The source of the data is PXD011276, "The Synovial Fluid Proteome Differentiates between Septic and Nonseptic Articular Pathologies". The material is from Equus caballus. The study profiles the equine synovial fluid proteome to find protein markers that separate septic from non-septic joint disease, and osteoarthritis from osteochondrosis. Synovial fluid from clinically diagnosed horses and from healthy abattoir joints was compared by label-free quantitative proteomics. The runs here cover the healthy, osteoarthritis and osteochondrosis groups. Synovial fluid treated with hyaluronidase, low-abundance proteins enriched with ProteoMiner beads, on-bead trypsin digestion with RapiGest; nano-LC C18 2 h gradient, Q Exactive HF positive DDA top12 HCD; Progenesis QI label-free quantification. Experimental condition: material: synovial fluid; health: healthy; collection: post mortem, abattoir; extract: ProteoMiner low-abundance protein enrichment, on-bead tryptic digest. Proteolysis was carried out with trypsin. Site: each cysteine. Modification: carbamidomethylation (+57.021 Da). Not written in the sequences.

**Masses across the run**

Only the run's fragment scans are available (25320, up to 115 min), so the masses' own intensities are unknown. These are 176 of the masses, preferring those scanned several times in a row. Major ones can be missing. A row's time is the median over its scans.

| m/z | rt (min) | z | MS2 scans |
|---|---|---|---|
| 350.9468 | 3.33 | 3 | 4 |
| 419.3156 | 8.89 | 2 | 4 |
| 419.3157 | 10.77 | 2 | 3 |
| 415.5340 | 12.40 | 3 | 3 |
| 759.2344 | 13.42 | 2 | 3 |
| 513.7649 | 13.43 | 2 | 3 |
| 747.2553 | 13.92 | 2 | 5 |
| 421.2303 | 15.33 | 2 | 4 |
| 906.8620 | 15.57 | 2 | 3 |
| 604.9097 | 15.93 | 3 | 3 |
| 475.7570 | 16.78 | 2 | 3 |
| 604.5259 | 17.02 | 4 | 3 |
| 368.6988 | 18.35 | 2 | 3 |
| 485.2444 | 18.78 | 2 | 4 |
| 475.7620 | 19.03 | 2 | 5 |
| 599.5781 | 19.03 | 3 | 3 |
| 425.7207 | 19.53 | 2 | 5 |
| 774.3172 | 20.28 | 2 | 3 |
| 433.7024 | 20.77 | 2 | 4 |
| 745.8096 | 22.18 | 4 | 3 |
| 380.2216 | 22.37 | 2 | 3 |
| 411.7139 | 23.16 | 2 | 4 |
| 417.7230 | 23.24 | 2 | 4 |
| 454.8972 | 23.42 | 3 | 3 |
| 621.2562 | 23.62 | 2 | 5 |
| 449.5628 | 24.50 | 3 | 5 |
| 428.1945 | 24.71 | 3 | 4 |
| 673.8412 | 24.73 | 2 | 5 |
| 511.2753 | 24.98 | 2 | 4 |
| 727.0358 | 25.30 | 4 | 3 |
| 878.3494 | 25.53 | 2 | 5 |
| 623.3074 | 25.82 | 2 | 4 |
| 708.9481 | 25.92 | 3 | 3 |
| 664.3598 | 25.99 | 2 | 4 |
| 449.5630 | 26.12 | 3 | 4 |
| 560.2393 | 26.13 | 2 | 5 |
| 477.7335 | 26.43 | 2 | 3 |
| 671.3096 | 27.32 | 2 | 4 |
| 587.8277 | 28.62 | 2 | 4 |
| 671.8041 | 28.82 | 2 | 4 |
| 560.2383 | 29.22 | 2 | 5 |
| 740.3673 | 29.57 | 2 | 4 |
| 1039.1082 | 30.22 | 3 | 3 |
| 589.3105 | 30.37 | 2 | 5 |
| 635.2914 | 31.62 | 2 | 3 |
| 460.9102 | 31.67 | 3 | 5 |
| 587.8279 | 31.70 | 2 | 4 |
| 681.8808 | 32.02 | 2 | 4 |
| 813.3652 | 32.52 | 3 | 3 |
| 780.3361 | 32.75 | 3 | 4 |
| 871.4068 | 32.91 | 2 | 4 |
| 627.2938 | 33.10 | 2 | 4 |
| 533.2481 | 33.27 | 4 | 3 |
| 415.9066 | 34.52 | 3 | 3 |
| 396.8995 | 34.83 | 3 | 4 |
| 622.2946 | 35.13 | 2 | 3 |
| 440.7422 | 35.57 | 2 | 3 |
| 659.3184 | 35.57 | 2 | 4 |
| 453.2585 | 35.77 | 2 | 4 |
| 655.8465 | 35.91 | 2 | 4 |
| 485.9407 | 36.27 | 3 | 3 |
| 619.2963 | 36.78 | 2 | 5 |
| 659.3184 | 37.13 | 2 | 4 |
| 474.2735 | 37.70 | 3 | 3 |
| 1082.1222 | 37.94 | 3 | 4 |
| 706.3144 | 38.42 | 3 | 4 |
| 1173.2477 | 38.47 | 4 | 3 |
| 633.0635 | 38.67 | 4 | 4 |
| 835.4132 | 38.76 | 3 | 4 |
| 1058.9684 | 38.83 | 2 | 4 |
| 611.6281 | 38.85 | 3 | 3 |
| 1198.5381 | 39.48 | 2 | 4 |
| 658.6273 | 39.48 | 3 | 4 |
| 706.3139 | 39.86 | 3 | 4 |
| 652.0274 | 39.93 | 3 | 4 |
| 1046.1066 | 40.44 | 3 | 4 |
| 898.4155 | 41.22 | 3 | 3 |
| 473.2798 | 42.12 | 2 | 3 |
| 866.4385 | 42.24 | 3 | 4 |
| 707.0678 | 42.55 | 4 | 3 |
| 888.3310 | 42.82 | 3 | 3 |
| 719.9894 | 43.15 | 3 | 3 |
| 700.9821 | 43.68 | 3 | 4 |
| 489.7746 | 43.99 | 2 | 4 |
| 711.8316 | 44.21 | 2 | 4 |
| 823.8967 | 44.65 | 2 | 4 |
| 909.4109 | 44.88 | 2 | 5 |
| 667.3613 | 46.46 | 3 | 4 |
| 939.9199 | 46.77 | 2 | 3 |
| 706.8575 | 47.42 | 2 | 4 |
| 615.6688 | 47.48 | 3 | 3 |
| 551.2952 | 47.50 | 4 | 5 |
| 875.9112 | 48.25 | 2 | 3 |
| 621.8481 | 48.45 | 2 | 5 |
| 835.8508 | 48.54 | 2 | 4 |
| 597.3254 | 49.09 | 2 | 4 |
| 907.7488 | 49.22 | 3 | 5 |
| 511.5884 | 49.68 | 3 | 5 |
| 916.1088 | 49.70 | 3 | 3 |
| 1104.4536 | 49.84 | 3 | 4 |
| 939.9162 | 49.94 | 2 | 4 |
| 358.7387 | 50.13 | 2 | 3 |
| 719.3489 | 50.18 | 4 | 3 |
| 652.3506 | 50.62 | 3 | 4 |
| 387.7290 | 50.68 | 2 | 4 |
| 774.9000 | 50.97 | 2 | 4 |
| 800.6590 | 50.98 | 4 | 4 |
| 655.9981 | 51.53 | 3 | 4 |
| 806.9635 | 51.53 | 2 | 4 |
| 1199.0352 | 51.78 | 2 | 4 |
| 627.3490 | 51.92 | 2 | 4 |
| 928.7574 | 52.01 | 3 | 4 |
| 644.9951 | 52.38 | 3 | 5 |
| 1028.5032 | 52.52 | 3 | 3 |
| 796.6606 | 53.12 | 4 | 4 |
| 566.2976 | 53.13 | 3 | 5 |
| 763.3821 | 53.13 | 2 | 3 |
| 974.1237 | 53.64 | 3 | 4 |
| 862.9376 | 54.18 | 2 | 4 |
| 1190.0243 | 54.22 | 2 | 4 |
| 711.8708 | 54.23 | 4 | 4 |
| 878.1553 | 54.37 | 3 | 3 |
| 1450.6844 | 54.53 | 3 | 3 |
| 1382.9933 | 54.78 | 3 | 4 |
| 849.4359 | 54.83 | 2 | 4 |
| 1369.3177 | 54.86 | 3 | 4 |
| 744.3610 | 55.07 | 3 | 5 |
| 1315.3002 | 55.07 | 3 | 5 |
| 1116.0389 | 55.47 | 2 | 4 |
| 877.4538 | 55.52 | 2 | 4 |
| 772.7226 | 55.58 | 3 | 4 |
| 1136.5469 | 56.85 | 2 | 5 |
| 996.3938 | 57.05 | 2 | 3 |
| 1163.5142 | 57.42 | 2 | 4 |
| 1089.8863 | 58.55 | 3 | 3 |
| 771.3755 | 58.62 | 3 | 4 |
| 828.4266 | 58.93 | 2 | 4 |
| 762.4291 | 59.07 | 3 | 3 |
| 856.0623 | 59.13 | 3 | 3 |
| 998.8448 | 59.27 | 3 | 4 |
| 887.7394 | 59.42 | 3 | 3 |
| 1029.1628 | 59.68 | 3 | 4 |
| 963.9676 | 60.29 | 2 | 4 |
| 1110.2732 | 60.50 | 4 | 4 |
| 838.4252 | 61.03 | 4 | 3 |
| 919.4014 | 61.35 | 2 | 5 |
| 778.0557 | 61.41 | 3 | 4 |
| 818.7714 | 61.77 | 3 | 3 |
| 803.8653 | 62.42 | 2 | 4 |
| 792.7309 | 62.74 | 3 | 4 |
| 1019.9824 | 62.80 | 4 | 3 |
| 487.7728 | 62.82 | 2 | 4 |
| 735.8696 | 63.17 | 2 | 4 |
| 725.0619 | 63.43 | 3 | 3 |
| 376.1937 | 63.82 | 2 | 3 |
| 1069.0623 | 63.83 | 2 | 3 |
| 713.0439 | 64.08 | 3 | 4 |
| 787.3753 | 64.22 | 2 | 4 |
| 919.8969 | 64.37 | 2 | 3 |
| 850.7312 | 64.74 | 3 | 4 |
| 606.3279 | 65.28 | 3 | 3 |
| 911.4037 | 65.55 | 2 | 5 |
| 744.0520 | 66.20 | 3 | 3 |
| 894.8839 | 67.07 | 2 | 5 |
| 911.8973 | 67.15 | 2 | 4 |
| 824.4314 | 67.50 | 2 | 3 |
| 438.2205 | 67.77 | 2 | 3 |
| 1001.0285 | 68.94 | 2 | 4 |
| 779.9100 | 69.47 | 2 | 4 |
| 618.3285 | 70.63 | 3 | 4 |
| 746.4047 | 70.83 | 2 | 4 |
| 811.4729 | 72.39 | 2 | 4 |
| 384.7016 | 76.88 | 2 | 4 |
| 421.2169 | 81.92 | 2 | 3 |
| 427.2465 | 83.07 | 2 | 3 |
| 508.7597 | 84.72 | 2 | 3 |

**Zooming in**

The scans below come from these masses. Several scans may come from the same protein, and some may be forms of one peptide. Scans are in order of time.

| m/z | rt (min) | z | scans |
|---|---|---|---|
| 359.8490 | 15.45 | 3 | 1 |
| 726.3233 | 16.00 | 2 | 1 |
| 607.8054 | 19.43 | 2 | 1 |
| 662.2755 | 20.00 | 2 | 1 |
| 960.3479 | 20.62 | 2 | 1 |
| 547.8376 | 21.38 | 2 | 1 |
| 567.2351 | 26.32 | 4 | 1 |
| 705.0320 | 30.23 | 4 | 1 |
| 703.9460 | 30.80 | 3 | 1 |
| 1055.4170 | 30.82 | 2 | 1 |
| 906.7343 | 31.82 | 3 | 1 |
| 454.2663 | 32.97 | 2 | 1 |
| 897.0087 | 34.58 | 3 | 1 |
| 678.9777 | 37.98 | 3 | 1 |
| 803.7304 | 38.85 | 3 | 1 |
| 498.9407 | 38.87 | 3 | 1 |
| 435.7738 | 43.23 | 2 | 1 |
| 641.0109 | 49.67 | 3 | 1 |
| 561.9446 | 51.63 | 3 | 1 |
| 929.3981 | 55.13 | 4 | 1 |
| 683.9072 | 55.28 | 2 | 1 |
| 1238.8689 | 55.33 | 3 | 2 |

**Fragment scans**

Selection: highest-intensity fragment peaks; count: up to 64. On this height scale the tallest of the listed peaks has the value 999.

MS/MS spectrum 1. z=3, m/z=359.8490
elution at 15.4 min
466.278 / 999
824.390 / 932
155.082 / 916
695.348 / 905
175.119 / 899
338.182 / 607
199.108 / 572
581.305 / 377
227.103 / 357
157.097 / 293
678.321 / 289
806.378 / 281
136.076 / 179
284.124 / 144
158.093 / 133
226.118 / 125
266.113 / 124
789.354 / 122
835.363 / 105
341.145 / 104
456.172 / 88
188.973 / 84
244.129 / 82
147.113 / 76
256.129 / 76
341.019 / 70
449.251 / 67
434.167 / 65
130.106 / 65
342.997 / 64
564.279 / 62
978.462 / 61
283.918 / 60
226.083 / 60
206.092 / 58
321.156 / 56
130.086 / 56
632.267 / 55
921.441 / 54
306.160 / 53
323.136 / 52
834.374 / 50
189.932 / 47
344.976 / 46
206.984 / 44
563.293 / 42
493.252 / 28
Sequences that fit:
1. VGPENDKYR	firm, 99%
From: Fibrinogen gamma chain (FGG, F6W2Y1)
Assigned peaks:
466.278 / 999 <y3>
824.390 / 932 <y6>
155.082 / 916 <internal GP>
695.348 / 905 <y5>
175.119 / 899 <y1>
338.182 / 607 <y2>
199.108 / 572 <internal PE-CO>
581.305 / 377 <y4>
227.103 / 357 <internal PE>
157.097 / 293 <b2>
678.321 / 289 <y5-NH3>
806.378 / 281 <y6-H2O>
136.076 / 179 <immonium Y>
284.124 / 144 <internal GPE>
158.093 / 133 <y1-NH3>
226.118 / 125 <none>
266.113 / 124 <internal GPE-H2O>
789.354 / 122 <none>
835.363 / 105 <none>
341.145 / 104 <internal PEN>
456.172 / 88 <internal PEND>
188.973 / 84 <none>
244.129 / 82 <internal DK>
147.113 / 76 <none>
256.129 / 76 <none>
341.019 / 70 <none>
449.251 / 67 <y3-NH3>
434.167 / 65 <none>
130.106 / 65 <none>
342.997 / 64 <none>
564.279 / 62 <y4-NH3>
978.462 / 61 <y8>
283.918 / 60 <none>
226.083 / 60 <none>
206.092 / 58 <none>
321.156 / 56 <y2-NH3>
130.086 / 56 <none>
632.267 / 55 <none>
921.441 / 54 <y7>
306.160 / 53 <none>
323.136 / 52 <internal PEN-H2O>
834.374 / 50 <none>
189.932 / 47 <none>
344.976 / 46 <none>
206.984 / 44 <none>
563.293 / 42 <y4-H2O>
493.252 / 28 <none>

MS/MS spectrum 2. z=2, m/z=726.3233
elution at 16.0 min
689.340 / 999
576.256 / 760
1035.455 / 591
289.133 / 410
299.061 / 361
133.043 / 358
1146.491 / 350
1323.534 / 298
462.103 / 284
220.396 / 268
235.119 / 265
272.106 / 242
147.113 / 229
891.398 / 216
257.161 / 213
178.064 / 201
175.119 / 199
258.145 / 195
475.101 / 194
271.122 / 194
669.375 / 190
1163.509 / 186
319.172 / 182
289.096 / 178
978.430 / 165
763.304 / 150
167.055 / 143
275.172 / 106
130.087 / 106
Sequences that fit:
1. KCQGSSDLPCSGR	firm, 99%
From: Integrin beta-like protein 1 (ITGBL1, A0A9L0SZM1)
Assigned peaks:
689.340 / 999 <y6>
576.256 / 760 <y5>
1035.455 / 591 <y10>
289.133 / 410 <b2>
299.061 / 361 <none>
133.043 / 358 <immonium C(cam)>
1146.491 / 350 <y11-NH3>
1323.534 / 298 <y12>
462.103 / 284 <none>
220.396 / 268 <none>
235.119 / 265 <none>
272.106 / 242 <b2-NH3>
147.113 / 229 <none>
891.398 / 216 <y8>
257.161 / 213 <none>
178.064 / 201 <none>
175.119 / 199 <y1>
258.145 / 195 <none>
475.101 / 194 <none>
271.122 / 194 <b2-H2O>
669.375 / 190 <none>
1163.509 / 186 <y11>
319.172 / 182 <y3>
289.096 / 178 <internal CQ>
978.430 / 165 <y9>
763.304 / 150 <b7>
167.055 / 143 <none>
275.172 / 106 <none>
130.087 / 106 <none>

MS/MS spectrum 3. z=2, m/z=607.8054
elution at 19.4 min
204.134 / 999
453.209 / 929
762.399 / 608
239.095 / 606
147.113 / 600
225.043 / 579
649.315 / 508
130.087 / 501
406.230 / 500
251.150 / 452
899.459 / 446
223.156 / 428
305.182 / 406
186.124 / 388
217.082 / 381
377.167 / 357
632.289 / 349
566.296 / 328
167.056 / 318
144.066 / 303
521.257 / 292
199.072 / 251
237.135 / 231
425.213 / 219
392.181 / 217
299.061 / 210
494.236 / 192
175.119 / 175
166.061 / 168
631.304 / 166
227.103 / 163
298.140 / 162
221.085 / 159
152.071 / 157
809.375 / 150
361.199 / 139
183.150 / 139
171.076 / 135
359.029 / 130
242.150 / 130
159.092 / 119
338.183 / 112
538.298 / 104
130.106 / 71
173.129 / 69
Sequences that fit:
1. DTVHIQDTTGK	firm, 99%
From: Fibrinogen gamma chain (FGG, F6W2Y1)
Assigned peaks:
204.134 / 999 <y2>
453.209 / 929 <b4>
762.399 / 608 <y7>
239.095 / 606 <none>
147.113 / 600 <y1>
225.043 / 579 <none>
649.315 / 508 <y6>
130.087 / 501 <y1-NH3>
406.230 / 500 <y4>
251.150 / 452 <internal HI>
899.459 / 446 <y8>
223.156 / 428 <internal HI-CO>
305.182 / 406 <y3>
186.124 / 388 <y2-H2O>
217.082 / 381 <b2>
377.167 / 357 <none>
632.289 / 349 <y6-NH3>
566.296 / 328 <b5>
167.056 / 318 <none>
144.066 / 303 <none>
521.257 / 292 <y5>
199.072 / 251 <b2-H2O>
237.135 / 231 <internal VH>
425.213 / 219 <a4>
392.181 / 217 <none>
299.061 / 210 <none>
494.236 / 192 <internal HIQD>
175.119 / 175 <none>
166.061 / 168 <none>
631.304 / 166 <y6-H2O>
227.103 / 163 <none>
298.140 / 162 <b3-H2O>
221.085 / 159 <none>
152.071 / 157 <none>
809.375 / 150 <b7>
361.199 / 139 <none>
183.150 / 139 <none>
171.076 / 135 <none>
359.029 / 130 <none>
242.150 / 130 <internal IQ>
159.092 / 119 <none>
338.183 / 112 <internal TVH>
538.298 / 104 <a5>
130.106 / 71 <none>
173.129 / 69 <none>

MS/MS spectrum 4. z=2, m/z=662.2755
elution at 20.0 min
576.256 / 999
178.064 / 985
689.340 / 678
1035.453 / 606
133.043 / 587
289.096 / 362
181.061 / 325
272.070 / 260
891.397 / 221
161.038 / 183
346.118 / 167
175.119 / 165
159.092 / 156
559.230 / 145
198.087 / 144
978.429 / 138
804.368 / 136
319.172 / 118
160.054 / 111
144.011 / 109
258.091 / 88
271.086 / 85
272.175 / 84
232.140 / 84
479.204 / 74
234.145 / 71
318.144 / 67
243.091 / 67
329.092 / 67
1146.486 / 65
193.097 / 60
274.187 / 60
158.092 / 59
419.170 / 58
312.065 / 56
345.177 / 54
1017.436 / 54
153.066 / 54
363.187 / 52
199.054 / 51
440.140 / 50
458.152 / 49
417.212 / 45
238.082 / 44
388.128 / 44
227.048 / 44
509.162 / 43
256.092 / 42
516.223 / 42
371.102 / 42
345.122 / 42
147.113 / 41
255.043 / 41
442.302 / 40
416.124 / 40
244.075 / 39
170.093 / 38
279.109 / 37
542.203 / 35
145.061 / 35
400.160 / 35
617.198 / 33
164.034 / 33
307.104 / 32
Against scan 2, the neutral mass is about 128.10 Da lighter. Recurring here: scan 2's y1, y3, y5, y6, y8, y9 and y10.
Sequences that fit:
1. CQGSSDLPCSGR	firm, 99%
From: Integrin beta-like protein 1 (ITGBL1, A0A9L0SZM1)
Assigned peaks:
576.256 / 999 <y5>
178.064 / 985 <none>
689.340 / 678 <y6>
1035.453 / 606 <y10>
133.043 / 587 <a1>
289.096 / 362 <b2>
181.061 / 325 <none>
272.070 / 260 <b2-NH3>
891.397 / 221 <y8>
161.038 / 183 <none>
346.118 / 167 <b3>
175.119 / 165 <y1>
159.092 / 156 <none>
559.230 / 145 <y5-NH3>
198.087 / 144 <none>
978.429 / 138 <y9>
804.368 / 136 <y7>
319.172 / 118 <y3>
160.054 / 111 <none>
144.011 / 109 <none>
258.091 / 88 <internal PC>
271.086 / 85 <b2-H2O>
272.175 / 84 <none>
232.140 / 84 <y2>
479.204 / 74 <y4>
234.145 / 71 <none>
318.144 / 67 <none>
243.091 / 67 <none>
329.092 / 67 <b3-NH3>
1146.486 / 65 <y11-NH3>
193.097 / 60 <none>
274.187 / 60 <none>
158.092 / 59 <y1-NH3>
419.170 / 58 <none>
312.065 / 56 <none>
345.177 / 54 <y6++>
1017.436 / 54 <y10-H2O>
153.066 / 54 <none>
363.187 / 52 <none>
199.054 / 51 <none>
440.140 / 50 <none>
458.152 / 49 <none>
417.212 / 45 <none>
238.082 / 44 <none>
388.128 / 44 <none>
227.048 / 44 <none>
509.162 / 43 <none>
256.092 / 42 <none>
516.223 / 42 <none>
371.102 / 42 <none>
345.122 / 42 <internal PCS>
147.113 / 41 <none>
255.043 / 41 <none>
442.302 / 40 <none>
416.124 / 40 <b4-NH3>
244.075 / 39 <none>
170.093 / 38 <none>
279.109 / 37 <none>
542.203 / 35 <none>
145.061 / 35 <internal GS>
400.160 / 35 <none>
617.198 / 33 <b6-H2O>
164.034 / 33 <none>
307.104 / 32 <none>

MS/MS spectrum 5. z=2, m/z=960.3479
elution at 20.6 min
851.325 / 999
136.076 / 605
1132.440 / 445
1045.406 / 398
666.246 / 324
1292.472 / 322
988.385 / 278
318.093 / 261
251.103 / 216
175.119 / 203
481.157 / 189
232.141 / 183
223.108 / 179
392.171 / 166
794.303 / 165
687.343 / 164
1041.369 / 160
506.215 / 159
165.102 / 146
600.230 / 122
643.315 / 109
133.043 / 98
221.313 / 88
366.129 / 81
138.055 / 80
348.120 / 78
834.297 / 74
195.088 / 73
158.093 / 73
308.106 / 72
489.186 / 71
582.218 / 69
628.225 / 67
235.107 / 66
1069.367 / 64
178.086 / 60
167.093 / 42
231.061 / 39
Sequences that fit:
1. YSDDFCSGHGQCNCGR	firm, 99%
From: Integrin beta-like protein 1 (ITGBL1, A0A9L0SZM1)
Assigned peaks:
851.325 / 999 <y7>
136.076 / 605 <immonium Y>
1132.440 / 445 <y10>
1045.406 / 398 <y9>
666.246 / 324 <y5>
1292.472 / 322 <y11>
988.385 / 278 <y8>
318.093 / 261 <internal SDD>
251.103 / 216 <b2>
175.119 / 203 <y1>
481.157 / 189 <b4>
232.141 / 183 <y2>
223.108 / 179 <a2>
392.171 / 166 <y3>
794.303 / 165 <y6>
687.343 / 164 <none>
1041.369 / 160 <a9>
506.215 / 159 <y4>
165.102 / 146 <none>
600.230 / 122 <a5>
643.315 / 109 <none>
133.043 / 98 <immonium C(cam)>
221.313 / 88 <none>
366.129 / 81 <b3>
138.055 / 80 <none>
348.120 / 78 <b3-H2O>
834.297 / 74 <y7-NH3>
195.088 / 73 <internal GH>
158.093 / 73 <y1-NH3>
308.106 / 72 <internal FC>
489.186 / 71 <y4-NH3>
582.218 / 69 <none>
628.225 / 67 <b5>
235.107 / 66 <none>
1069.367 / 64 <b9>
178.086 / 60 <none>
167.093 / 42 <internal GH-CO>
231.061 / 39 <internal DD>

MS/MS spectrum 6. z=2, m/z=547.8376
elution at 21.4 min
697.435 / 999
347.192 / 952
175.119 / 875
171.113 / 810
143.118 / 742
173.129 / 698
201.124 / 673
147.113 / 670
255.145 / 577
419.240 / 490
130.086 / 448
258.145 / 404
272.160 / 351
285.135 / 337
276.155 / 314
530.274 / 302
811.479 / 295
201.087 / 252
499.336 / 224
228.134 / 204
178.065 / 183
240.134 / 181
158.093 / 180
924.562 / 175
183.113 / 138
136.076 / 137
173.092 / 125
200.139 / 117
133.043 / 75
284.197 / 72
Sequences that fit:
1. AVLNPTPVKR	firm, 99%
From: Rho-related GTP-binding protein RhoG (RHOG, A0A9L0SPL0)
Assigned peaks:
697.435 / 999 <y6>
347.192 / 952 <none>
175.119 / 875 <y1>
171.113 / 810 <b2>
143.118 / 742 <a2>
173.129 / 698 <none>
201.124 / 673 <none>
147.113 / 670 <none>
255.145 / 577 <none>
419.240 / 490 <none>
130.086 / 448 <none>
258.145 / 404 <none>
272.160 / 351 <none>
285.135 / 337 <none>
276.155 / 314 <none>
530.274 / 302 <none>
811.479 / 295 <y7>
201.087 / 252 <none>
499.336 / 224 <y4>
228.134 / 204 <none>
178.065 / 183 <none>
240.134 / 181 <none>
158.093 / 180 <y1-NH3>
924.562 / 175 <y8>
183.113 / 138 <none>
136.076 / 137 <none>
173.092 / 125 <none>
200.139 / 117 <none>
133.043 / 75 <none>
284.197 / 72 <b3>

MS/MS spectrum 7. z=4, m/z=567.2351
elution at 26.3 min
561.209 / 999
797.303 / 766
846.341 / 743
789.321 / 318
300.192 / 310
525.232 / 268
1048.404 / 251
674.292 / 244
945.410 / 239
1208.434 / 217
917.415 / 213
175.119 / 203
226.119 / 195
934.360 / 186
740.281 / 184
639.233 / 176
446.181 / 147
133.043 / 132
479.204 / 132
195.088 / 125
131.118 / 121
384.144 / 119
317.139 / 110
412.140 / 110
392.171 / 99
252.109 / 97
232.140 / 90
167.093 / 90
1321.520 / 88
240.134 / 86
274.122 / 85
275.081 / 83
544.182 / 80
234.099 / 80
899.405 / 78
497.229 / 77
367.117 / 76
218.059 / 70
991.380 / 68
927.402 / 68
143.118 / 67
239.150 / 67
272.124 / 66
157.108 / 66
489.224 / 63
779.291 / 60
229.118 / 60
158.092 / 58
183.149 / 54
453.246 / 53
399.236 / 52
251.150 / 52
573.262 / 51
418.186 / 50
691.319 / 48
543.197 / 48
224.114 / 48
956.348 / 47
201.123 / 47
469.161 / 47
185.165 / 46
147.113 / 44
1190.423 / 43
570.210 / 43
Sequences that fit:
1. RCEDLDGVICGGHGTCSCGR	firm, 99%
From: Integrin beta-like protein 1 (ITGBL1, A0A9L0SZM1)
Assigned peaks:
561.209 / 999 <b4>
797.303 / 766 <y7>
846.341 / 743 <b7>
789.321 / 318 <b6>
300.192 / 310 <none>
525.232 / 268 <none>
1048.404 / 251 <y10>
674.292 / 244 <b5>
945.410 / 239 <b8>
1208.434 / 217 <y11>
917.415 / 213 <a8>
175.119 / 203 <y1>
226.119 / 195 <none>
934.360 / 186 <y8>
740.281 / 184 <y6>
639.233 / 176 <y5>
446.181 / 147 <b3>
133.043 / 132 <immonium C(cam)>
479.204 / 132 <y4>
195.088 / 125 <internal GH>
131.118 / 121 <none>
384.144 / 119 <none>
317.139 / 110 <b2>
412.140 / 110 <internal CGGH>
392.171 / 99 <y3>
252.109 / 97 <internal GGH>
232.140 / 90 <y2>
167.093 / 90 <internal GH-CO>
1321.520 / 88 <y12>
240.134 / 86 <none>
274.122 / 85 <internal IC>
275.081 / 83 <internal CGG>
544.182 / 80 <b4-NH3>
234.099 / 80 <none>
899.405 / 78 <none>
497.229 / 77 <none>
367.117 / 76 <none>
218.059 / 70 <internal CG>
991.380 / 68 <y9>
927.402 / 68 <b8-H2O>
143.118 / 67 <none>
239.150 / 67 <none>
272.124 / 66 <internal DGV>
157.108 / 66 <y1-H2O>
489.224 / 63 <none>
779.291 / 60 <y7-H2O>
229.118 / 60 <internal DL>
158.092 / 58 <y1-NH3>
183.149 / 54 <none>
453.246 / 53 <none>
399.236 / 52 <none>
251.150 / 52 <none>
573.262 / 51 <none>
418.186 / 50 <a3>
691.319 / 48 <none>
543.197 / 48 <b4-H2O>
224.114 / 48 <none>
956.348 / 47 <none>
201.123 / 47 <internal DL-CO>
469.161 / 47 <none>
185.165 / 46 <none>
147.113 / 44 <none>
1190.423 / 43 <y11-H2O>
570.210 / 43 <none>

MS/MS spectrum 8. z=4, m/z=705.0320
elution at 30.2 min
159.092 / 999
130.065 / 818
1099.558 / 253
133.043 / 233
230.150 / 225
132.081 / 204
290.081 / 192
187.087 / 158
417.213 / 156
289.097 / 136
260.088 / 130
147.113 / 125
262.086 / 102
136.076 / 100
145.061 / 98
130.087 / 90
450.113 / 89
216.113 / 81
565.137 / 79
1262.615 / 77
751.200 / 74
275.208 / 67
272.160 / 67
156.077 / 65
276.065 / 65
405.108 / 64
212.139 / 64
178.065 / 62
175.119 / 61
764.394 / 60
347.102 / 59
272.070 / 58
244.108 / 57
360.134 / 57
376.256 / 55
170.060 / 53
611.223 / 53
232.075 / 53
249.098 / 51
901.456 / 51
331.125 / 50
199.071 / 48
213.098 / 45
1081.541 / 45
Sequences that fit:
1. CECDEGWSGDACQYPTHCDLTKK	firm, 99%
From: Integrin beta-like protein 1 (ITGBL1, A0A9L0SZM1)
Assigned peaks:
159.092 / 999 <immonium W>
130.065 / 818 <none>
1099.558 / 253 <y9>
133.043 / 233 <a1>
230.150 / 225 <internal TK>
132.081 / 204 <none>
290.081 / 192 <b2>
187.087 / 158 <none>
417.213 / 156 <none>
289.097 / 136 <internal CQ>
260.088 / 130 <internal SGD>
147.113 / 125 <y1>
262.086 / 102 <a2>
136.076 / 100 <immonium Y>
145.061 / 98 <internal SG>
130.087 / 90 <y1-NH3>
450.113 / 89 <b3>
216.113 / 81 <internal GW-CO>
565.137 / 79 <b4>
1262.615 / 77 <y10>
751.200 / 74 <b6>
275.208 / 67 <y2>
272.160 / 67 <none>
156.077 / 65 <none>
276.065 / 65 <internal CD>
405.108 / 64 <internal ECD>
212.139 / 64 <internal TK-H2O>
178.065 / 62 <none>
175.119 / 61 <none>
764.394 / 60 <y6>
347.102 / 59 <internal DAC>
272.070 / 58 <b2-H2O>
244.108 / 57 <internal GW>
360.134 / 57 <internal ACQ>
376.256 / 55 <y3>
170.060 / 53 <none>
611.223 / 53 <internal PTHCD>
232.075 / 53 <internal AC>
249.098 / 51 <none>
901.456 / 51 <y7>
331.125 / 50 <internal SGDA>
199.071 / 48 <none>
213.098 / 45 <none>
1081.541 / 45 <y9-H2O>

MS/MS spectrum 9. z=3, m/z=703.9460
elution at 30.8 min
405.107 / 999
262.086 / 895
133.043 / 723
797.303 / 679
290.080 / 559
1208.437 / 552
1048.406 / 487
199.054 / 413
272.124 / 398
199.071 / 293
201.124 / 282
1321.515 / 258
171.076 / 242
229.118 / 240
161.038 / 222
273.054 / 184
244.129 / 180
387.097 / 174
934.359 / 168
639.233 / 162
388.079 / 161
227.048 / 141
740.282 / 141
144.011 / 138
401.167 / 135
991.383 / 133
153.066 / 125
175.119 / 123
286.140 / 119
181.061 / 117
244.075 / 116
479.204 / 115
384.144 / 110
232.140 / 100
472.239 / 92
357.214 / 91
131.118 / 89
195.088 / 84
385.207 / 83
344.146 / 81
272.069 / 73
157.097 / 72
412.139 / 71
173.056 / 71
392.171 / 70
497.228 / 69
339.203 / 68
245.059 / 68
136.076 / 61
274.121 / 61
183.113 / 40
Compared with scan 7, the neutral mass is about 156.10 Da lighter. Recurring here: that scan's y5, y6, y7, y8, y9, y10, y11 and y12. Moved by the same mass: scan 7's b3 to 290.080 (b2 here), b4 to 405.107 (b3 here).
Sequences that fit:
1. CEDLDGVICGGHGTCSCGR	firm, 99%
From: Integrin beta-like protein 1 (ITGBL1, A0A9L0SZM1)
Assigned peaks:
405.107 / 999 <b3>
262.086 / 895 <a2>
133.043 / 723 <a1>
797.303 / 679 <y7>
290.080 / 559 <b2>
1208.437 / 552 <y11>
1048.406 / 487 <y10>
199.054 / 413 <none>
272.124 / 398 <internal DGV>
199.071 / 293 <none>
201.124 / 282 <internal DL-CO>
1321.515 / 258 <y12>
171.076 / 242 <none>
229.118 / 240 <internal DL>
161.038 / 222 <none>
273.054 / 184 <none>
244.129 / 180 <none>
387.097 / 174 <b3-H2O>
934.359 / 168 <y8>
639.233 / 162 <y5>
388.079 / 161 <none>
227.048 / 141 <none>
740.282 / 141 <y6>
144.011 / 138 <none>
401.167 / 135 <internal DLDG>
991.383 / 133 <y9>
153.066 / 125 <none>
175.119 / 123 <y1>
286.140 / 119 <internal LDG>
181.061 / 117 <none>
244.075 / 116 <none>
479.204 / 115 <y4>
384.144 / 110 <none>
232.140 / 100 <y2>
472.239 / 92 <none>
357.214 / 91 <none>
131.118 / 89 <none>
195.088 / 84 <internal GH>
385.207 / 83 <internal LDGV>
344.146 / 81 <internal DLD>
272.069 / 73 <b2-H2O>
157.097 / 72 <internal GV>
412.139 / 71 <internal CGGH>
173.056 / 71 <internal DG>
392.171 / 70 <y3>
497.228 / 69 <none>
339.203 / 68 <none>
245.059 / 68 <none>
136.076 / 61 <none>
274.121 / 61 <internal IC>
183.113 / 40 <none>

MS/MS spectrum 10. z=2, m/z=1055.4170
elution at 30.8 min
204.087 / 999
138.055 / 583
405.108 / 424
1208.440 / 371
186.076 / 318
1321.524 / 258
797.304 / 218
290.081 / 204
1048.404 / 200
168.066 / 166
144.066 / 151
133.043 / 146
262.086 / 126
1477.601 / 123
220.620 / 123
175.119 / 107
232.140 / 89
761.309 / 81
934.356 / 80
Same neutral mass as scan 9, in a different charge state and at about the same time. Shared peaks include that scan's b3, y1, y2, y7, y8, y10, y11 and y12.
Sequences that fit:
1. CEDLDGVICGGHGTCSCGR	firm, 99%
From: Integrin beta-like protein 1 (ITGBL1, A0A9L0SZM1)
Assigned peaks:
204.087 / 999 <none>
138.055 / 583 <none>
405.108 / 424 <b3>
1208.440 / 371 <y11>
186.076 / 318 <none>
1321.524 / 258 <y12>
797.304 / 218 <y7>
290.081 / 204 <b2>
1048.404 / 200 <y10>
168.066 / 166 <none>
144.066 / 151 <none>
133.043 / 146 <a1>
262.086 / 126 <a2>
1477.601 / 123 <y14>
220.620 / 123 <none>
175.119 / 107 <y1>
232.140 / 89 <y2>
761.309 / 81 <none>
934.356 / 80 <y8>

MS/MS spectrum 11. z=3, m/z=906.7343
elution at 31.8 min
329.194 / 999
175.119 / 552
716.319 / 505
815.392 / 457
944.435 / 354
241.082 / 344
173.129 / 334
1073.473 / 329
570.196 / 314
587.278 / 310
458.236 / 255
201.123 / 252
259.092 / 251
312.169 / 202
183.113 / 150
Sequences that fit:
1. VTEGTIREEQEEDEEEVEEEPGR	good, 90%
From: Protein 4.1 (EPB41L2, A0A3Q2LMX0)
Assigned peaks:
329.194 / 999 <y3>
175.119 / 552 <y1>
716.319 / 505 <y6>
815.392 / 457 <y7>
944.435 / 354 <y8>
241.082 / 344 <internal EE-H2O>
173.129 / 334 <a2>
1073.473 / 329 <y9>
570.196 / 314 <none>
587.278 / 310 <y5>
458.236 / 255 <y4>
201.123 / 252 <b2>
259.092 / 251 <internal EE>
312.169 / 202 <y3-NH3>
183.113 / 150 <b2-H2O>

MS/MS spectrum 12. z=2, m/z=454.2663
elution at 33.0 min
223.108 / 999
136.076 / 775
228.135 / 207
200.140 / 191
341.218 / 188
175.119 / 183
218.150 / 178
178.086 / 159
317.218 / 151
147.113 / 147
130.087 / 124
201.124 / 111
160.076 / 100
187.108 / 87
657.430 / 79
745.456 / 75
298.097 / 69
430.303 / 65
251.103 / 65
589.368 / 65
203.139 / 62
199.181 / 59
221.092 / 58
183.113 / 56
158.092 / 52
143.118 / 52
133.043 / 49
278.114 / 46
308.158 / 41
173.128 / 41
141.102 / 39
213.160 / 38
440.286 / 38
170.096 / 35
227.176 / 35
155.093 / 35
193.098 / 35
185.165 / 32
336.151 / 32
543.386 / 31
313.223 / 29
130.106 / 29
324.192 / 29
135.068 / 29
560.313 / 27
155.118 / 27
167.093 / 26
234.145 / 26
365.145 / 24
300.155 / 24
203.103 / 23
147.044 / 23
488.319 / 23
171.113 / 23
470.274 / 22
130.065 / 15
Sequences that fit:
1. SYNLIVAK	firm, 99%
From: Protein 4.1 (EPB41L2, A0A3Q2LMX0)
Assigned peaks:
223.108 / 999 <a2>
136.076 / 775 <immonium Y>
228.135 / 207 <internal NL>
200.140 / 191 <y2-H2O>
341.218 / 188 <internal NLI>
175.119 / 183 <none>
218.150 / 178 <y2>
178.086 / 159 <none>
317.218 / 151 <y3>
147.113 / 147 <y1>
130.087 / 124 <y1-NH3>
201.124 / 111 <y2-NH3>
160.076 / 100 <none>
187.108 / 87 <none>
657.430 / 79 <y6>
745.456 / 75 <none>
298.097 / 69 <none>
430.303 / 65 <y4>
251.103 / 65 <b2>
589.368 / 65 <none>
203.139 / 62 <none>
199.181 / 59 <internal LI-CO>
221.092 / 58 <none>
183.113 / 56 <none>
158.092 / 52 <none>
143.118 / 52 <internal VA-CO>
133.043 / 49 <none>
278.114 / 46 <internal YN>
308.158 / 41 <none>
173.128 / 41 <none>
141.102 / 39 <none>
213.160 / 38 <internal IV>
440.286 / 38 <internal NLIV>
170.096 / 35 <none>
227.176 / 35 <internal LI>
155.093 / 35 <none>
193.098 / 35 <none>
185.165 / 32 <internal IV-CO>
336.151 / 32 <none>
543.386 / 31 <y5>
313.223 / 29 <none>
130.106 / 29 <none>
324.192 / 29 <none>
135.068 / 29 <none>
560.313 / 27 <none>
155.118 / 27 <none>
167.093 / 26 <none>
234.145 / 26 <none>
365.145 / 24 <b3>
300.155 / 24 <none>
203.103 / 23 <none>
147.044 / 23 <none>
488.319 / 23 <none>
171.113 / 23 <internal VA>
470.274 / 22 <none>
130.065 / 15 <none>

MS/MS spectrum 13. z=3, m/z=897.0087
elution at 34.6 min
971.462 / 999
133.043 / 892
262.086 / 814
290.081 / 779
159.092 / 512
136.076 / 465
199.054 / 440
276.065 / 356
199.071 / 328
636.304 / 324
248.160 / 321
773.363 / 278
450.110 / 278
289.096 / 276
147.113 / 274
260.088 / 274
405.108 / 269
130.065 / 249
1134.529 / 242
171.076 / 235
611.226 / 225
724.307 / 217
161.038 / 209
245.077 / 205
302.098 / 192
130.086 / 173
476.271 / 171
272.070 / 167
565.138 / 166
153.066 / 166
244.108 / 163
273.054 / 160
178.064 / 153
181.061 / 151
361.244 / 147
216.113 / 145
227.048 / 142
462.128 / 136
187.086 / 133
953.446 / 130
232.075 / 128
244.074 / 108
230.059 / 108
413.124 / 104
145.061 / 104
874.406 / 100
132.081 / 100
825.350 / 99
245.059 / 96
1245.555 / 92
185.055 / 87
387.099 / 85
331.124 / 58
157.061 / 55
Relative to scan 8, the neutral mass is about 128.09 Da lighter. The peaks in common include scan 8's b2, b3, b4 and y1. Shifted by that mass: scan 8's y3 to 248.160 (y2 here), y6 to 636.304 (y5 here), y7 to 773.363 (y6 here), y9 to 971.462 (y8 here), y10 to 1134.529 (y9 here).
Sequences that fit:
1. CECDEGWSGDACQYPTHCDLTK	firm, 99%
From: Integrin beta-like protein 1 (ITGBL1, A0A9L0SZM1)
Assigned peaks:
971.462 / 999 <y8>
133.043 / 892 <a1>
262.086 / 814 <a2>
290.081 / 779 <b2>
159.092 / 512 <immonium W>
136.076 / 465 <immonium Y>
199.054 / 440 <none>
276.065 / 356 <internal CD>
199.071 / 328 <none>
636.304 / 324 <y5>
248.160 / 321 <y2>
773.363 / 278 <y6>
450.110 / 278 <b3>
289.096 / 276 <internal CQ>
147.113 / 274 <y1>
260.088 / 274 <internal SGD>
405.108 / 269 <internal ECD>
130.065 / 249 <none>
1134.529 / 242 <y9>
171.076 / 235 <none>
611.226 / 225 <internal PTHCD>
724.307 / 217 <internal PTHCDL>
161.038 / 209 <none>
245.077 / 205 <internal DE>
302.098 / 192 <internal DEG>
130.086 / 173 <y1-NH3>
476.271 / 171 <y4>
272.070 / 167 <b2-H2O>
565.138 / 166 <b4>
153.066 / 166 <none>
244.108 / 163 <internal GW>
273.054 / 160 <none>
178.064 / 153 <none>
181.061 / 151 <none>
361.244 / 147 <y3>
216.113 / 145 <internal GW-CO>
227.048 / 142 <none>
462.128 / 136 <internal CDEG>
187.086 / 133 <none>
953.446 / 130 <y8-H2O>
232.075 / 128 <internal AC>
244.074 / 108 <none>
230.059 / 108 <none>
413.124 / 104 <internal HCD>
145.061 / 104 <internal SG>
874.406 / 100 <y7>
132.081 / 100 <none>
825.350 / 99 <none>
245.059 / 96 <none>
1245.555 / 92 <y10-NH3>
185.055 / 87 <none>
387.099 / 85 <internal ECD-H2O>
331.124 / 58 <internal SGDA>
157.061 / 55 <none>

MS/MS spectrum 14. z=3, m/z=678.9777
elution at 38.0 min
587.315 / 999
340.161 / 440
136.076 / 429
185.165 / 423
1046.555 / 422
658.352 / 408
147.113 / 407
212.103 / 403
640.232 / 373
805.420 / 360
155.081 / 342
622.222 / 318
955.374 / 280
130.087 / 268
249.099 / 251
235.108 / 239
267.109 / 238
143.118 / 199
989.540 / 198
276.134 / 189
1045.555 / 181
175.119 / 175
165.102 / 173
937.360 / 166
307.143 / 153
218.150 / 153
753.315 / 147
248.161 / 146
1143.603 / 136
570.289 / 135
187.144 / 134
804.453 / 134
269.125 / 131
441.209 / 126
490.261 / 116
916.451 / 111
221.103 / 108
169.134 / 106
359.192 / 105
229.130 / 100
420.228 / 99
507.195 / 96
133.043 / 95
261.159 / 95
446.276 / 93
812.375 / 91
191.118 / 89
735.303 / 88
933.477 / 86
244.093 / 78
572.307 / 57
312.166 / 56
Sequences that fit:
1. EHGSNDLSDFQFAPNQTK	firm, 99%
From: Protein 4.1 (EPB41L2, A0A3Q2LMX0)
Assigned peaks:
587.315 / 999 <y5>
340.161 / 440 <internal PNQ>
136.076 / 429 <none>
185.165 / 423 <none>
1046.555 / 422 <none>
658.352 / 408 <y6>
147.113 / 407 <y1>
212.103 / 403 <internal PN>
640.232 / 373 <b6>
805.420 / 360 <y7>
155.081 / 342 <none>
622.222 / 318 <b6-H2O>
955.374 / 280 <b9>
130.087 / 268 <y1-NH3>
249.099 / 251 <b2-H2O>
235.108 / 239 <none>
267.109 / 238 <b2>
143.118 / 199 <none>
989.540 / 198 <none>
276.134 / 189 <internal FQ>
1045.555 / 181 <none>
175.119 / 175 <none>
165.102 / 173 <none>
937.360 / 166 <b9-H2O>
307.143 / 153 <none>
218.150 / 153 <none>
753.315 / 147 <b7>
248.161 / 146 <y2>
1143.603 / 136 <none>
570.289 / 135 <y5-NH3>
187.144 / 134 <none>
804.453 / 134 <none>
269.125 / 131 <none>
441.209 / 126 <internal PNQT>
490.261 / 116 <y4>
916.451 / 111 <y8-NH3>
221.103 / 108 <none>
169.134 / 106 <none>
359.192 / 105 <y3-NH3>
229.130 / 100 <none>
420.228 / 99 <none>
507.195 / 96 <b5-H2O>
133.043 / 95 <none>
261.159 / 95 <none>
446.276 / 93 <none>
812.375 / 91 <none>
191.118 / 89 <none>
735.303 / 88 <b7-H2O>
933.477 / 86 <y8>
244.093 / 78 <none>
572.307 / 57 <none>
312.166 / 56 <none>

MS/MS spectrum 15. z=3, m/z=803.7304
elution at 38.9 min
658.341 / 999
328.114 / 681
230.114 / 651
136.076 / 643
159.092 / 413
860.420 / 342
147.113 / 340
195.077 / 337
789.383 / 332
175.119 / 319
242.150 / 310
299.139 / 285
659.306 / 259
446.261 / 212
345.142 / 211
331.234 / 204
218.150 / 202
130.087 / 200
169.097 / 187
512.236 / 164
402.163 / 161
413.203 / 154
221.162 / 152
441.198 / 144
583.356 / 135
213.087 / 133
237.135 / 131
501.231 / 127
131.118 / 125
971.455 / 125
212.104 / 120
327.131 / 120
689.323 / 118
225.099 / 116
Sequences that fit:
1. TQDSQAVVHSSPALQAMPDDLAK	good, 90%
From: Caspase-1 (CASP1, Q9TV13)
Assigned peaks:
658.341 / 999 <y6>
328.114 / 681 <b3-NH3>
230.114 / 651 <b2>
136.076 / 643 <none>
159.092 / 413 <none>
860.420 / 342 <y8>
147.113 / 340 <y1>
195.077 / 337 <none>
789.383 / 332 <y7>
175.119 / 319 <none>
242.150 / 310 <internal LQ>
299.139 / 285 <none>
659.306 / 259 <none>
446.261 / 212 <y4>
345.142 / 211 <b3>
331.234 / 204 <y3>
218.150 / 202 <y2>
130.087 / 200 <y1-NH3>
169.097 / 187 <internal PA>
512.236 / 164 <internal PDDLA>
402.163 / 161 <internal DSQA>
413.203 / 154 <none>
221.162 / 152 <none>
441.198 / 144 <internal PDDL>
583.356 / 135 <none>
213.087 / 133 <b2-NH3>
237.135 / 131 <internal VH>
501.231 / 127 <none>
131.118 / 125 <none>
971.455 / 125 <y9-NH3>
212.104 / 120 <b2-H2O>
327.131 / 120 <b3-H2O>
689.323 / 118 <none>
225.099 / 116 <internal HS>

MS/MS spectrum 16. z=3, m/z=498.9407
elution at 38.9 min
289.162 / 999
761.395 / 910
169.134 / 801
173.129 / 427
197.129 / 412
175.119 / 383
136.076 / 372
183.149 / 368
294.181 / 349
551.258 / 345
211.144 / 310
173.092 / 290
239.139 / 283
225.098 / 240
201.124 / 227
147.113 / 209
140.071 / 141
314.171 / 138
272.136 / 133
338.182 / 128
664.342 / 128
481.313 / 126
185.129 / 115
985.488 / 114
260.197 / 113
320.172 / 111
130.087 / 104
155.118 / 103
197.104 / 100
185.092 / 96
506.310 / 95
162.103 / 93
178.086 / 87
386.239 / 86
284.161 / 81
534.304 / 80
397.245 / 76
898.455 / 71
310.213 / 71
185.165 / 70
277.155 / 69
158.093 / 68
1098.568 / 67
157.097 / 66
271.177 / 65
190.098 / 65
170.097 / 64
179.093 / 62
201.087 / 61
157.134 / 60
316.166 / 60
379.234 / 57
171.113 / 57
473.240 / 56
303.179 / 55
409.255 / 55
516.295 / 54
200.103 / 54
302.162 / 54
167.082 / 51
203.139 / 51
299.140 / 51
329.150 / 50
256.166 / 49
Sequences that fit:
1. LSPVLSHPIFDNR	firm, 99%
From: RELA proto-oncogene, NF-kB subunit (RELA, A0A9L0TFF0)
Assigned peaks:
289.162 / 999 <y2>
761.395 / 910 <y6>
169.134 / 801 <none>
173.129 / 427 <a2>
197.129 / 412 <none>
175.119 / 383 <y1>
136.076 / 372 <none>
183.149 / 368 <none>
294.181 / 349 <none>
551.258 / 345 <y4>
211.144 / 310 <none>
173.092 / 290 <none>
239.139 / 283 <none>
225.098 / 240 <none>
201.124 / 227 <b2>
147.113 / 209 <none>
140.071 / 141 <none>
314.171 / 138 <none>
272.136 / 133 <y2-NH3>
338.182 / 128 <internal LSH>
664.342 / 128 <y5>
481.313 / 126 <none>
185.129 / 115 <none>
985.488 / 114 <y8>
260.197 / 113 <none>
320.172 / 111 <internal LSH-H2O>
130.087 / 104 <none>
155.118 / 103 <none>
197.104 / 100 <none>
185.092 / 96 <none>
506.310 / 95 <none>
162.103 / 93 <none>
178.086 / 87 <none>
386.239 / 86 <none>
284.161 / 81 <internal SPV>
534.304 / 80 <internal PVLSH>
397.245 / 76 <b4>
898.455 / 71 <y7>
310.213 / 71 <internal PVL>
185.165 / 70 <none>
277.155 / 69 <none>
158.093 / 68 <y1-NH3>
1098.568 / 67 <y9>
157.097 / 66 <none>
271.177 / 65 <none>
190.098 / 65 <none>
170.097 / 64 <none>
179.093 / 62 <none>
201.087 / 61 <none>
157.134 / 60 <none>
316.166 / 60 <none>
379.234 / 57 <b4-H2O>
171.113 / 57 <none>
473.240 / 56 <internal PIFD>
303.179 / 55 <none>
409.255 / 55 <none>
516.295 / 54 <none>
200.103 / 54 <none>
302.162 / 54 <none>
167.082 / 51 <none>
203.139 / 51 <none>
299.140 / 51 <none>
329.150 / 50 <none>
256.166 / 49 <none>

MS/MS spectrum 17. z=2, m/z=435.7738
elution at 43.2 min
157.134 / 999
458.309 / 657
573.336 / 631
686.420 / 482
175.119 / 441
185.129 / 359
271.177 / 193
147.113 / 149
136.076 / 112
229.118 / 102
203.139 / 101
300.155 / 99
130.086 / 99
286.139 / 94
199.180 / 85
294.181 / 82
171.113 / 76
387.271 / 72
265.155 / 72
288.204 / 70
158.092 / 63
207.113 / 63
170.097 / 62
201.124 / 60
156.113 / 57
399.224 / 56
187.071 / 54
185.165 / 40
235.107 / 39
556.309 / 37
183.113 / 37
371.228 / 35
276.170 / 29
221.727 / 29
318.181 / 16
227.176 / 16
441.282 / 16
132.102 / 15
Sequences that fit:
1. ALIDAVIR	firm, 99%
From: Caspase-1 (CASP1, Q9TV13)
Assigned peaks:
157.134 / 999 <a2>
458.309 / 657 <y4>
573.336 / 631 <y5>
686.420 / 482 <y6>
175.119 / 441 <y1>
185.129 / 359 <b2>
271.177 / 193 <y2-NH3>
147.113 / 149 <none>
136.076 / 112 <none>
229.118 / 102 <internal ID>
203.139 / 101 <none>
300.155 / 99 <internal IDA>
130.086 / 99 <none>
286.139 / 94 <internal DAV>
199.180 / 85 <internal LI-CO>
294.181 / 82 <none>
171.113 / 76 <internal AV>
387.271 / 72 <y3>
265.155 / 72 <none>
288.204 / 70 <y2>
158.092 / 63 <y1-NH3>
207.113 / 63 <none>
170.097 / 62 <none>
201.124 / 60 <internal ID-CO>
156.113 / 57 <none>
399.224 / 56 <internal IDAV>
187.071 / 54 <internal DA>
185.165 / 40 <none>
235.107 / 39 <none>
556.309 / 37 <y5-NH3>
183.113 / 37 <none>
371.228 / 35 <none>
276.170 / 29 <none>
221.727 / 29 <none>
318.181 / 16 <none>
227.176 / 16 <internal LI>
441.282 / 16 <y4-NH3>
132.102 / 15 <none>

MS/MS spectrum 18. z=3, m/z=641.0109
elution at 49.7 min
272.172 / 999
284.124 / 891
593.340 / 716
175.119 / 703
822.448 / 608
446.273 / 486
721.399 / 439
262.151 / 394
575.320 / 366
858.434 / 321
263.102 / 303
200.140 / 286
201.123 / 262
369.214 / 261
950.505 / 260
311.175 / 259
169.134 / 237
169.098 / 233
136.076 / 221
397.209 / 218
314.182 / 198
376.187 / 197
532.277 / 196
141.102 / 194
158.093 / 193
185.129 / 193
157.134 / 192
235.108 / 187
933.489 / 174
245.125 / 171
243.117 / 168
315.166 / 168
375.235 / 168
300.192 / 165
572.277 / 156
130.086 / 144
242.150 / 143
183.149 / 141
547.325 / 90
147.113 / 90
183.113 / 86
Sequences that fit:
1. AKDFLPADIQTQFAISR	firm, 99%
From: Sorting nexin-8 (SNX8, A0A3Q2HL85)
Assigned peaks:
272.172 / 999 <none>
284.124 / 891 <internal PAD>
593.340 / 716 <y5>
175.119 / 703 <y1>
822.448 / 608 <y7>
446.273 / 486 <y4>
721.399 / 439 <y6>
262.151 / 394 <y2>
575.320 / 366 <b5>
858.434 / 321 <b8>
263.102 / 303 <internal DF>
200.140 / 286 <b2>
201.123 / 262 <internal IS>
369.214 / 261 <none>
950.505 / 260 <y8>
311.175 / 259 <none>
169.134 / 237 <none>
169.098 / 233 <internal PA>
136.076 / 221 <none>
397.209 / 218 <internal LPAD>
314.182 / 198 <none>
376.187 / 197 <internal DFL>
532.277 / 196 <none>
141.102 / 194 <internal PA-CO>
158.093 / 193 <y1-NH3>
185.129 / 193 <internal AI>
157.134 / 192 <internal AI-CO>
235.108 / 187 <internal DF-CO>
933.489 / 174 <none>
245.125 / 171 <y2-NH3>
243.117 / 168 <none>
315.166 / 168 <b3>
375.235 / 168 <y3>
300.192 / 165 <none>
572.277 / 156 <none>
130.086 / 144 <none>
242.150 / 143 <internal IQ>
183.149 / 141 <none>
547.325 / 90 <a5>
147.113 / 90 <none>
183.113 / 86 <b2-NH3>

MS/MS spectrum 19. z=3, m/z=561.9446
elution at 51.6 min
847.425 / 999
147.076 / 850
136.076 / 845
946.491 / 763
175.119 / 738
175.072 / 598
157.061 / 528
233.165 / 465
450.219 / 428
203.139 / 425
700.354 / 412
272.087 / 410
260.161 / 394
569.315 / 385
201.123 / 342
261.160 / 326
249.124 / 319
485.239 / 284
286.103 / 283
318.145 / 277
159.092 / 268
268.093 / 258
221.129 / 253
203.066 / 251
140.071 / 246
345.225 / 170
Sequences that fit:
1. SSDSTFLVFMSHGIR	firm, 99%
From: Caspase-1 (CASP1, Q9TV13)
Assigned peaks:
847.425 / 999 <y7>
147.076 / 850 <a2>
136.076 / 845 <none>
946.491 / 763 <y8>
175.119 / 738 <y1>
175.072 / 598 <b2>
157.061 / 528 <b2-H2O>
233.165 / 465 <internal FL-CO>
450.219 / 428 <none>
203.139 / 425 <none>
700.354 / 412 <y6>
272.087 / 410 <b3-H2O>
260.161 / 394 <none>
569.315 / 385 <y5>
201.123 / 342 <none>
261.160 / 326 <internal FL>
249.124 / 319 <internal TF>
485.239 / 284 <none>
286.103 / 283 <none>
318.145 / 277 <none>
159.092 / 268 <none>
268.093 / 258 <none>
221.129 / 253 <internal TF-CO>
203.066 / 251 <internal SD>
140.071 / 246 <none>
345.225 / 170 <y3>

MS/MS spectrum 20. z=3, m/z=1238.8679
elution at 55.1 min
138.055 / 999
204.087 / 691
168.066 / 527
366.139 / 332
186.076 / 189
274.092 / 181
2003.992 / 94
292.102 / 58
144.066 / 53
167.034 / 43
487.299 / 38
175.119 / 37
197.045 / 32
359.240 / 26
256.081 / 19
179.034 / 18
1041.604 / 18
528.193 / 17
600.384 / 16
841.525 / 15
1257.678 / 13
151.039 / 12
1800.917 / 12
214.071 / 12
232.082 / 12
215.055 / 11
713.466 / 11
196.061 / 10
Sequences that fit:
1. AEN(+1913.68)QTSEAEQLIQAIR	good, 90%
From: Fibrinogen gamma chain (FGG, F6W2Y1)
Assigned peaks:
138.055 / 999 <HexNAc fragment>
204.087 / 691 <HexNAc>
168.066 / 527 <HexNAc-2H2O>
366.139 / 332 <HexHexNAc>
186.076 / 189 <HexNAc-H2O>
274.092 / 181 <NeuAc-H2O>
2003.992 / 94 <Y1>
292.102 / 58 <NeuAc>
144.066 / 53 <HexNAc fragment>
167.034 / 43 <none>
487.299 / 38 <y4>
175.119 / 37 <y1>
197.045 / 32 <none>
359.240 / 26 <y3>
256.081 / 19 <none>
179.034 / 18 <none>
1041.604 / 18 <y9>
528.193 / 17 <Hex2HexNAc>
600.384 / 16 <y5>
841.525 / 15 <y7>
1257.678 / 13 <y11>
151.039 / 12 <none>
1800.917 / 12 <Y0>
214.071 / 12 <none>
232.082 / 12 <none>
215.055 / 11 <none>
713.466 / 11 <y6>
196.061 / 10 <none>

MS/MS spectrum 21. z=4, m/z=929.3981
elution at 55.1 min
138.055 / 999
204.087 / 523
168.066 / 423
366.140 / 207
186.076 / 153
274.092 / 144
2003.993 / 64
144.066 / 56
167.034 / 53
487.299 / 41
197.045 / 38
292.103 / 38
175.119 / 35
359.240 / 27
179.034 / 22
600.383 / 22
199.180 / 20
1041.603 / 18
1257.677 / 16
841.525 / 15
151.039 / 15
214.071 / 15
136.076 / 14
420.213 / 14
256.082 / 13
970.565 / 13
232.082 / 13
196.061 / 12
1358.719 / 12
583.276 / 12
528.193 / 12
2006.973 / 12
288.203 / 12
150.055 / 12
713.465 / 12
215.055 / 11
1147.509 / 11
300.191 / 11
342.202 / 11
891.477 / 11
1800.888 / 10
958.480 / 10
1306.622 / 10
Sequences that fit:
1. AEN(+1913.68)QTSEAEQLIQAIR	good, 90%
From: Fibrinogen gamma chain (FGG, F6W2Y1)
Assigned peaks:
138.055 / 999 <HexNAc fragment>
204.087 / 523 <HexNAc>
168.066 / 423 <HexNAc-2H2O>
366.140 / 207 <HexHexNAc>
186.076 / 153 <HexNAc-H2O>
274.092 / 144 <NeuAc-H2O>
2003.993 / 64 <Y1>
144.066 / 56 <HexNAc fragment>
167.034 / 53 <none>
487.299 / 41 <y4>
197.045 / 38 <none>
292.103 / 38 <NeuAc>
175.119 / 35 <y1>
359.240 / 27 <y3>
179.034 / 22 <none>
600.383 / 22 <y5>
199.180 / 20 <none>
1041.603 / 18 <y9>
1257.677 / 16 <y11>
841.525 / 15 <y7>
151.039 / 15 <none>
214.071 / 15 <none>
136.076 / 14 <none>
420.213 / 14 <none>
256.082 / 13 <none>
970.565 / 13 <y8>
232.082 / 13 <none>
196.061 / 12 <none>
1358.719 / 12 <y12>
583.276 / 12 <none>
528.193 / 12 <Hex2HexNAc>
2006.973 / 12 <none>
288.203 / 12 <y2>
150.055 / 12 <none>
713.465 / 12 <y6>
215.055 / 11 <none>
1147.509 / 11 <none>
300.191 / 11 <none>
342.202 / 11 <none>
891.477 / 11 <none>
1800.888 / 10 <Y0>
958.480 / 10 <none>
1306.622 / 10 <none>

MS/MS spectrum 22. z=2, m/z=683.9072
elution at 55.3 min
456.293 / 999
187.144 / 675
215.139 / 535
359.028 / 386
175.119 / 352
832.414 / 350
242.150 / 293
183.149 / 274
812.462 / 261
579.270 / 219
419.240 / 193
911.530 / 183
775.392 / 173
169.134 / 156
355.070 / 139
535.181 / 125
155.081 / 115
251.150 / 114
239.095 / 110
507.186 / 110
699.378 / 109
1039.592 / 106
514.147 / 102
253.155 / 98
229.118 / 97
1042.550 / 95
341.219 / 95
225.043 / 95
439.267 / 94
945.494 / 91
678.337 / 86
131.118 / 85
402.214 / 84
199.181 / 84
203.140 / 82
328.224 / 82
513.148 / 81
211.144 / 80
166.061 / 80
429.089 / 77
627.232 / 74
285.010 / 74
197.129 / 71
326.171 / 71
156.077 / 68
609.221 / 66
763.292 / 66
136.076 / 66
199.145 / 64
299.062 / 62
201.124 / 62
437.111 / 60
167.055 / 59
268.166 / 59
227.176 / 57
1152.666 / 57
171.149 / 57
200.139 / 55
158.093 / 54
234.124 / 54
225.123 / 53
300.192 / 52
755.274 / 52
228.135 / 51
Sequences that fit:
1. TLLQVLQDPALR	firm, 99%
From: Thymocyte selection associated family member 2 (THEMIS2, F6VWQ7)
Assigned peaks:
456.293 / 999 <y4>
187.144 / 675 <a2>
215.139 / 535 <b2>
359.028 / 386 <none>
175.119 / 352 <y1>
832.414 / 350 <none>
242.150 / 293 <none>
183.149 / 274 <none>
812.462 / 261 <y7>
579.270 / 219 <none>
419.240 / 193 <none>
911.530 / 183 <none>
775.392 / 173 <none>
169.134 / 156 <none>
355.070 / 139 <none>
535.181 / 125 <none>
155.081 / 115 <none>
251.150 / 114 <none>
239.095 / 110 <none>
507.186 / 110 <none>
699.378 / 109 <y6>
1039.592 / 106 <y9>
514.147 / 102 <none>
253.155 / 98 <none>
229.118 / 97 <none>
1042.550 / 95 <none>
341.219 / 95 <internal LQV>
225.043 / 95 <none>
439.267 / 94 <y4-NH3>
945.494 / 91 <none>
678.337 / 86 <none>
131.118 / 85 <none>
402.214 / 84 <none>
199.181 / 84 <none>
203.140 / 82 <none>
328.224 / 82 <b3>
513.148 / 81 <none>
211.144 / 80 <none>
166.061 / 80 <none>
429.089 / 77 <none>
627.232 / 74 <none>
285.010 / 74 <none>
197.129 / 71 <b2-H2O>
326.171 / 71 <none>
156.077 / 68 <none>
609.221 / 66 <none>
763.292 / 66 <none>
136.076 / 66 <none>
199.145 / 64 <none>
299.062 / 62 <none>
201.124 / 62 <none>
437.111 / 60 <none>
167.055 / 59 <none>
268.166 / 59 <none>
227.176 / 57 <none>
1152.666 / 57 <y10>
171.149 / 57 <none>
200.139 / 55 <none>
158.093 / 54 <y1-NH3>
234.124 / 54 <none>
225.123 / 53 <none>
300.192 / 52 <none>
755.274 / 52 <none>
228.135 / 51 <none>

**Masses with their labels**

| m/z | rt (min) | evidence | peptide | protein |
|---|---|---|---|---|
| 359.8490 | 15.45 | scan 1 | VGPENDKYR | FGG |
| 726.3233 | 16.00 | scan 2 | KCQGSSDLPCSGR | ITGBL1 |
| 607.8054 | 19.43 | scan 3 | DTVHIQDTTGK | FGG |
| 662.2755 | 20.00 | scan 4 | CQGSSDLPCSGR | ITGBL1 |
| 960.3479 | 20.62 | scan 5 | YSDDFCSGHGQCNCGR | ITGBL1 |
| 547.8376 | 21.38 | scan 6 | AVLNPTPVKR | RHOG |
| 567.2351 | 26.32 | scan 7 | RCEDLDGVICGGHGTCSCGR | ITGBL1 |
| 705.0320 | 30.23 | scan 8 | CECDEGWSGDACQYPTHCDLTKK | ITGBL1 |
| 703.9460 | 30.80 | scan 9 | CEDLDGVICGGHGTCSCGR | ITGBL1 |
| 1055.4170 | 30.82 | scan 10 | CEDLDGVICGGHGTCSCGR | ITGBL1 |
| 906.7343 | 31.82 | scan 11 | VTEGTIREEQEEDEEEVEEEPGR | EPB41L2 |
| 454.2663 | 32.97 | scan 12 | SYNLIVAK | EPB41L2 |
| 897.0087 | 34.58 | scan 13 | CECDEGWSGDACQYPTHCDLTK | ITGBL1 |
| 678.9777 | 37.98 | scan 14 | EHGSNDLSDFQFAPNQTK | EPB41L2 |
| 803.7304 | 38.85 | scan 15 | TQDSQAVVHSSPALQAMPDDLAK | CASP1 |
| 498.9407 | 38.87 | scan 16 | LSPVLSHPIFDNR | RELA |
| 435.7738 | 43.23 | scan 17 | ALIDAVIR | CASP1 |
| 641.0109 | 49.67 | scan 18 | AKDFLPADIQTQFAISR | SNX8 |
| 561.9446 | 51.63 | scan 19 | SSDSTFLVFMSHGIR | CASP1 |
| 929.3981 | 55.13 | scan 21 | AEN(+1913.68)QTSEAEQLIQAIR | FGG |
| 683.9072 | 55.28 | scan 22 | TLLQVLQDPALR | THEMIS2 |
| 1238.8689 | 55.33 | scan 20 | AEN(+1913.68)QTSEAEQLIQAIR | FGG |

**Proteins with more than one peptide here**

- Scans 1, 3, 20 and 21: 3 peptides of Fibrinogen gamma chain (FGG, F6W2Y1). These scans cover residues 76-91, 167-177 and 300-308 of its 444 residues.
- Scans 2, 4, 5, 7, 8, 9, 10 and 13: 7 peptides of Integrin beta-like protein 1 (ITGBL1, A0A9L0SZM1). These scans cover residues 115-137, 283-298, 326-338 and 367-386 of its 494 residues.
- Scans 11, 12 and 14: 3 peptides of Protein 4.1 (EPB41L2, A0A3Q2LMX0). These scans cover residues 87-94, 344-361 and 863-885 of its 1105 residues.
- Scans 15, 17 and 19: 3 peptides of Caspase-1 (CASP1, Q9TV13). These scans cover residues 56-63, 101-123 and 227-241 of its 405 residues.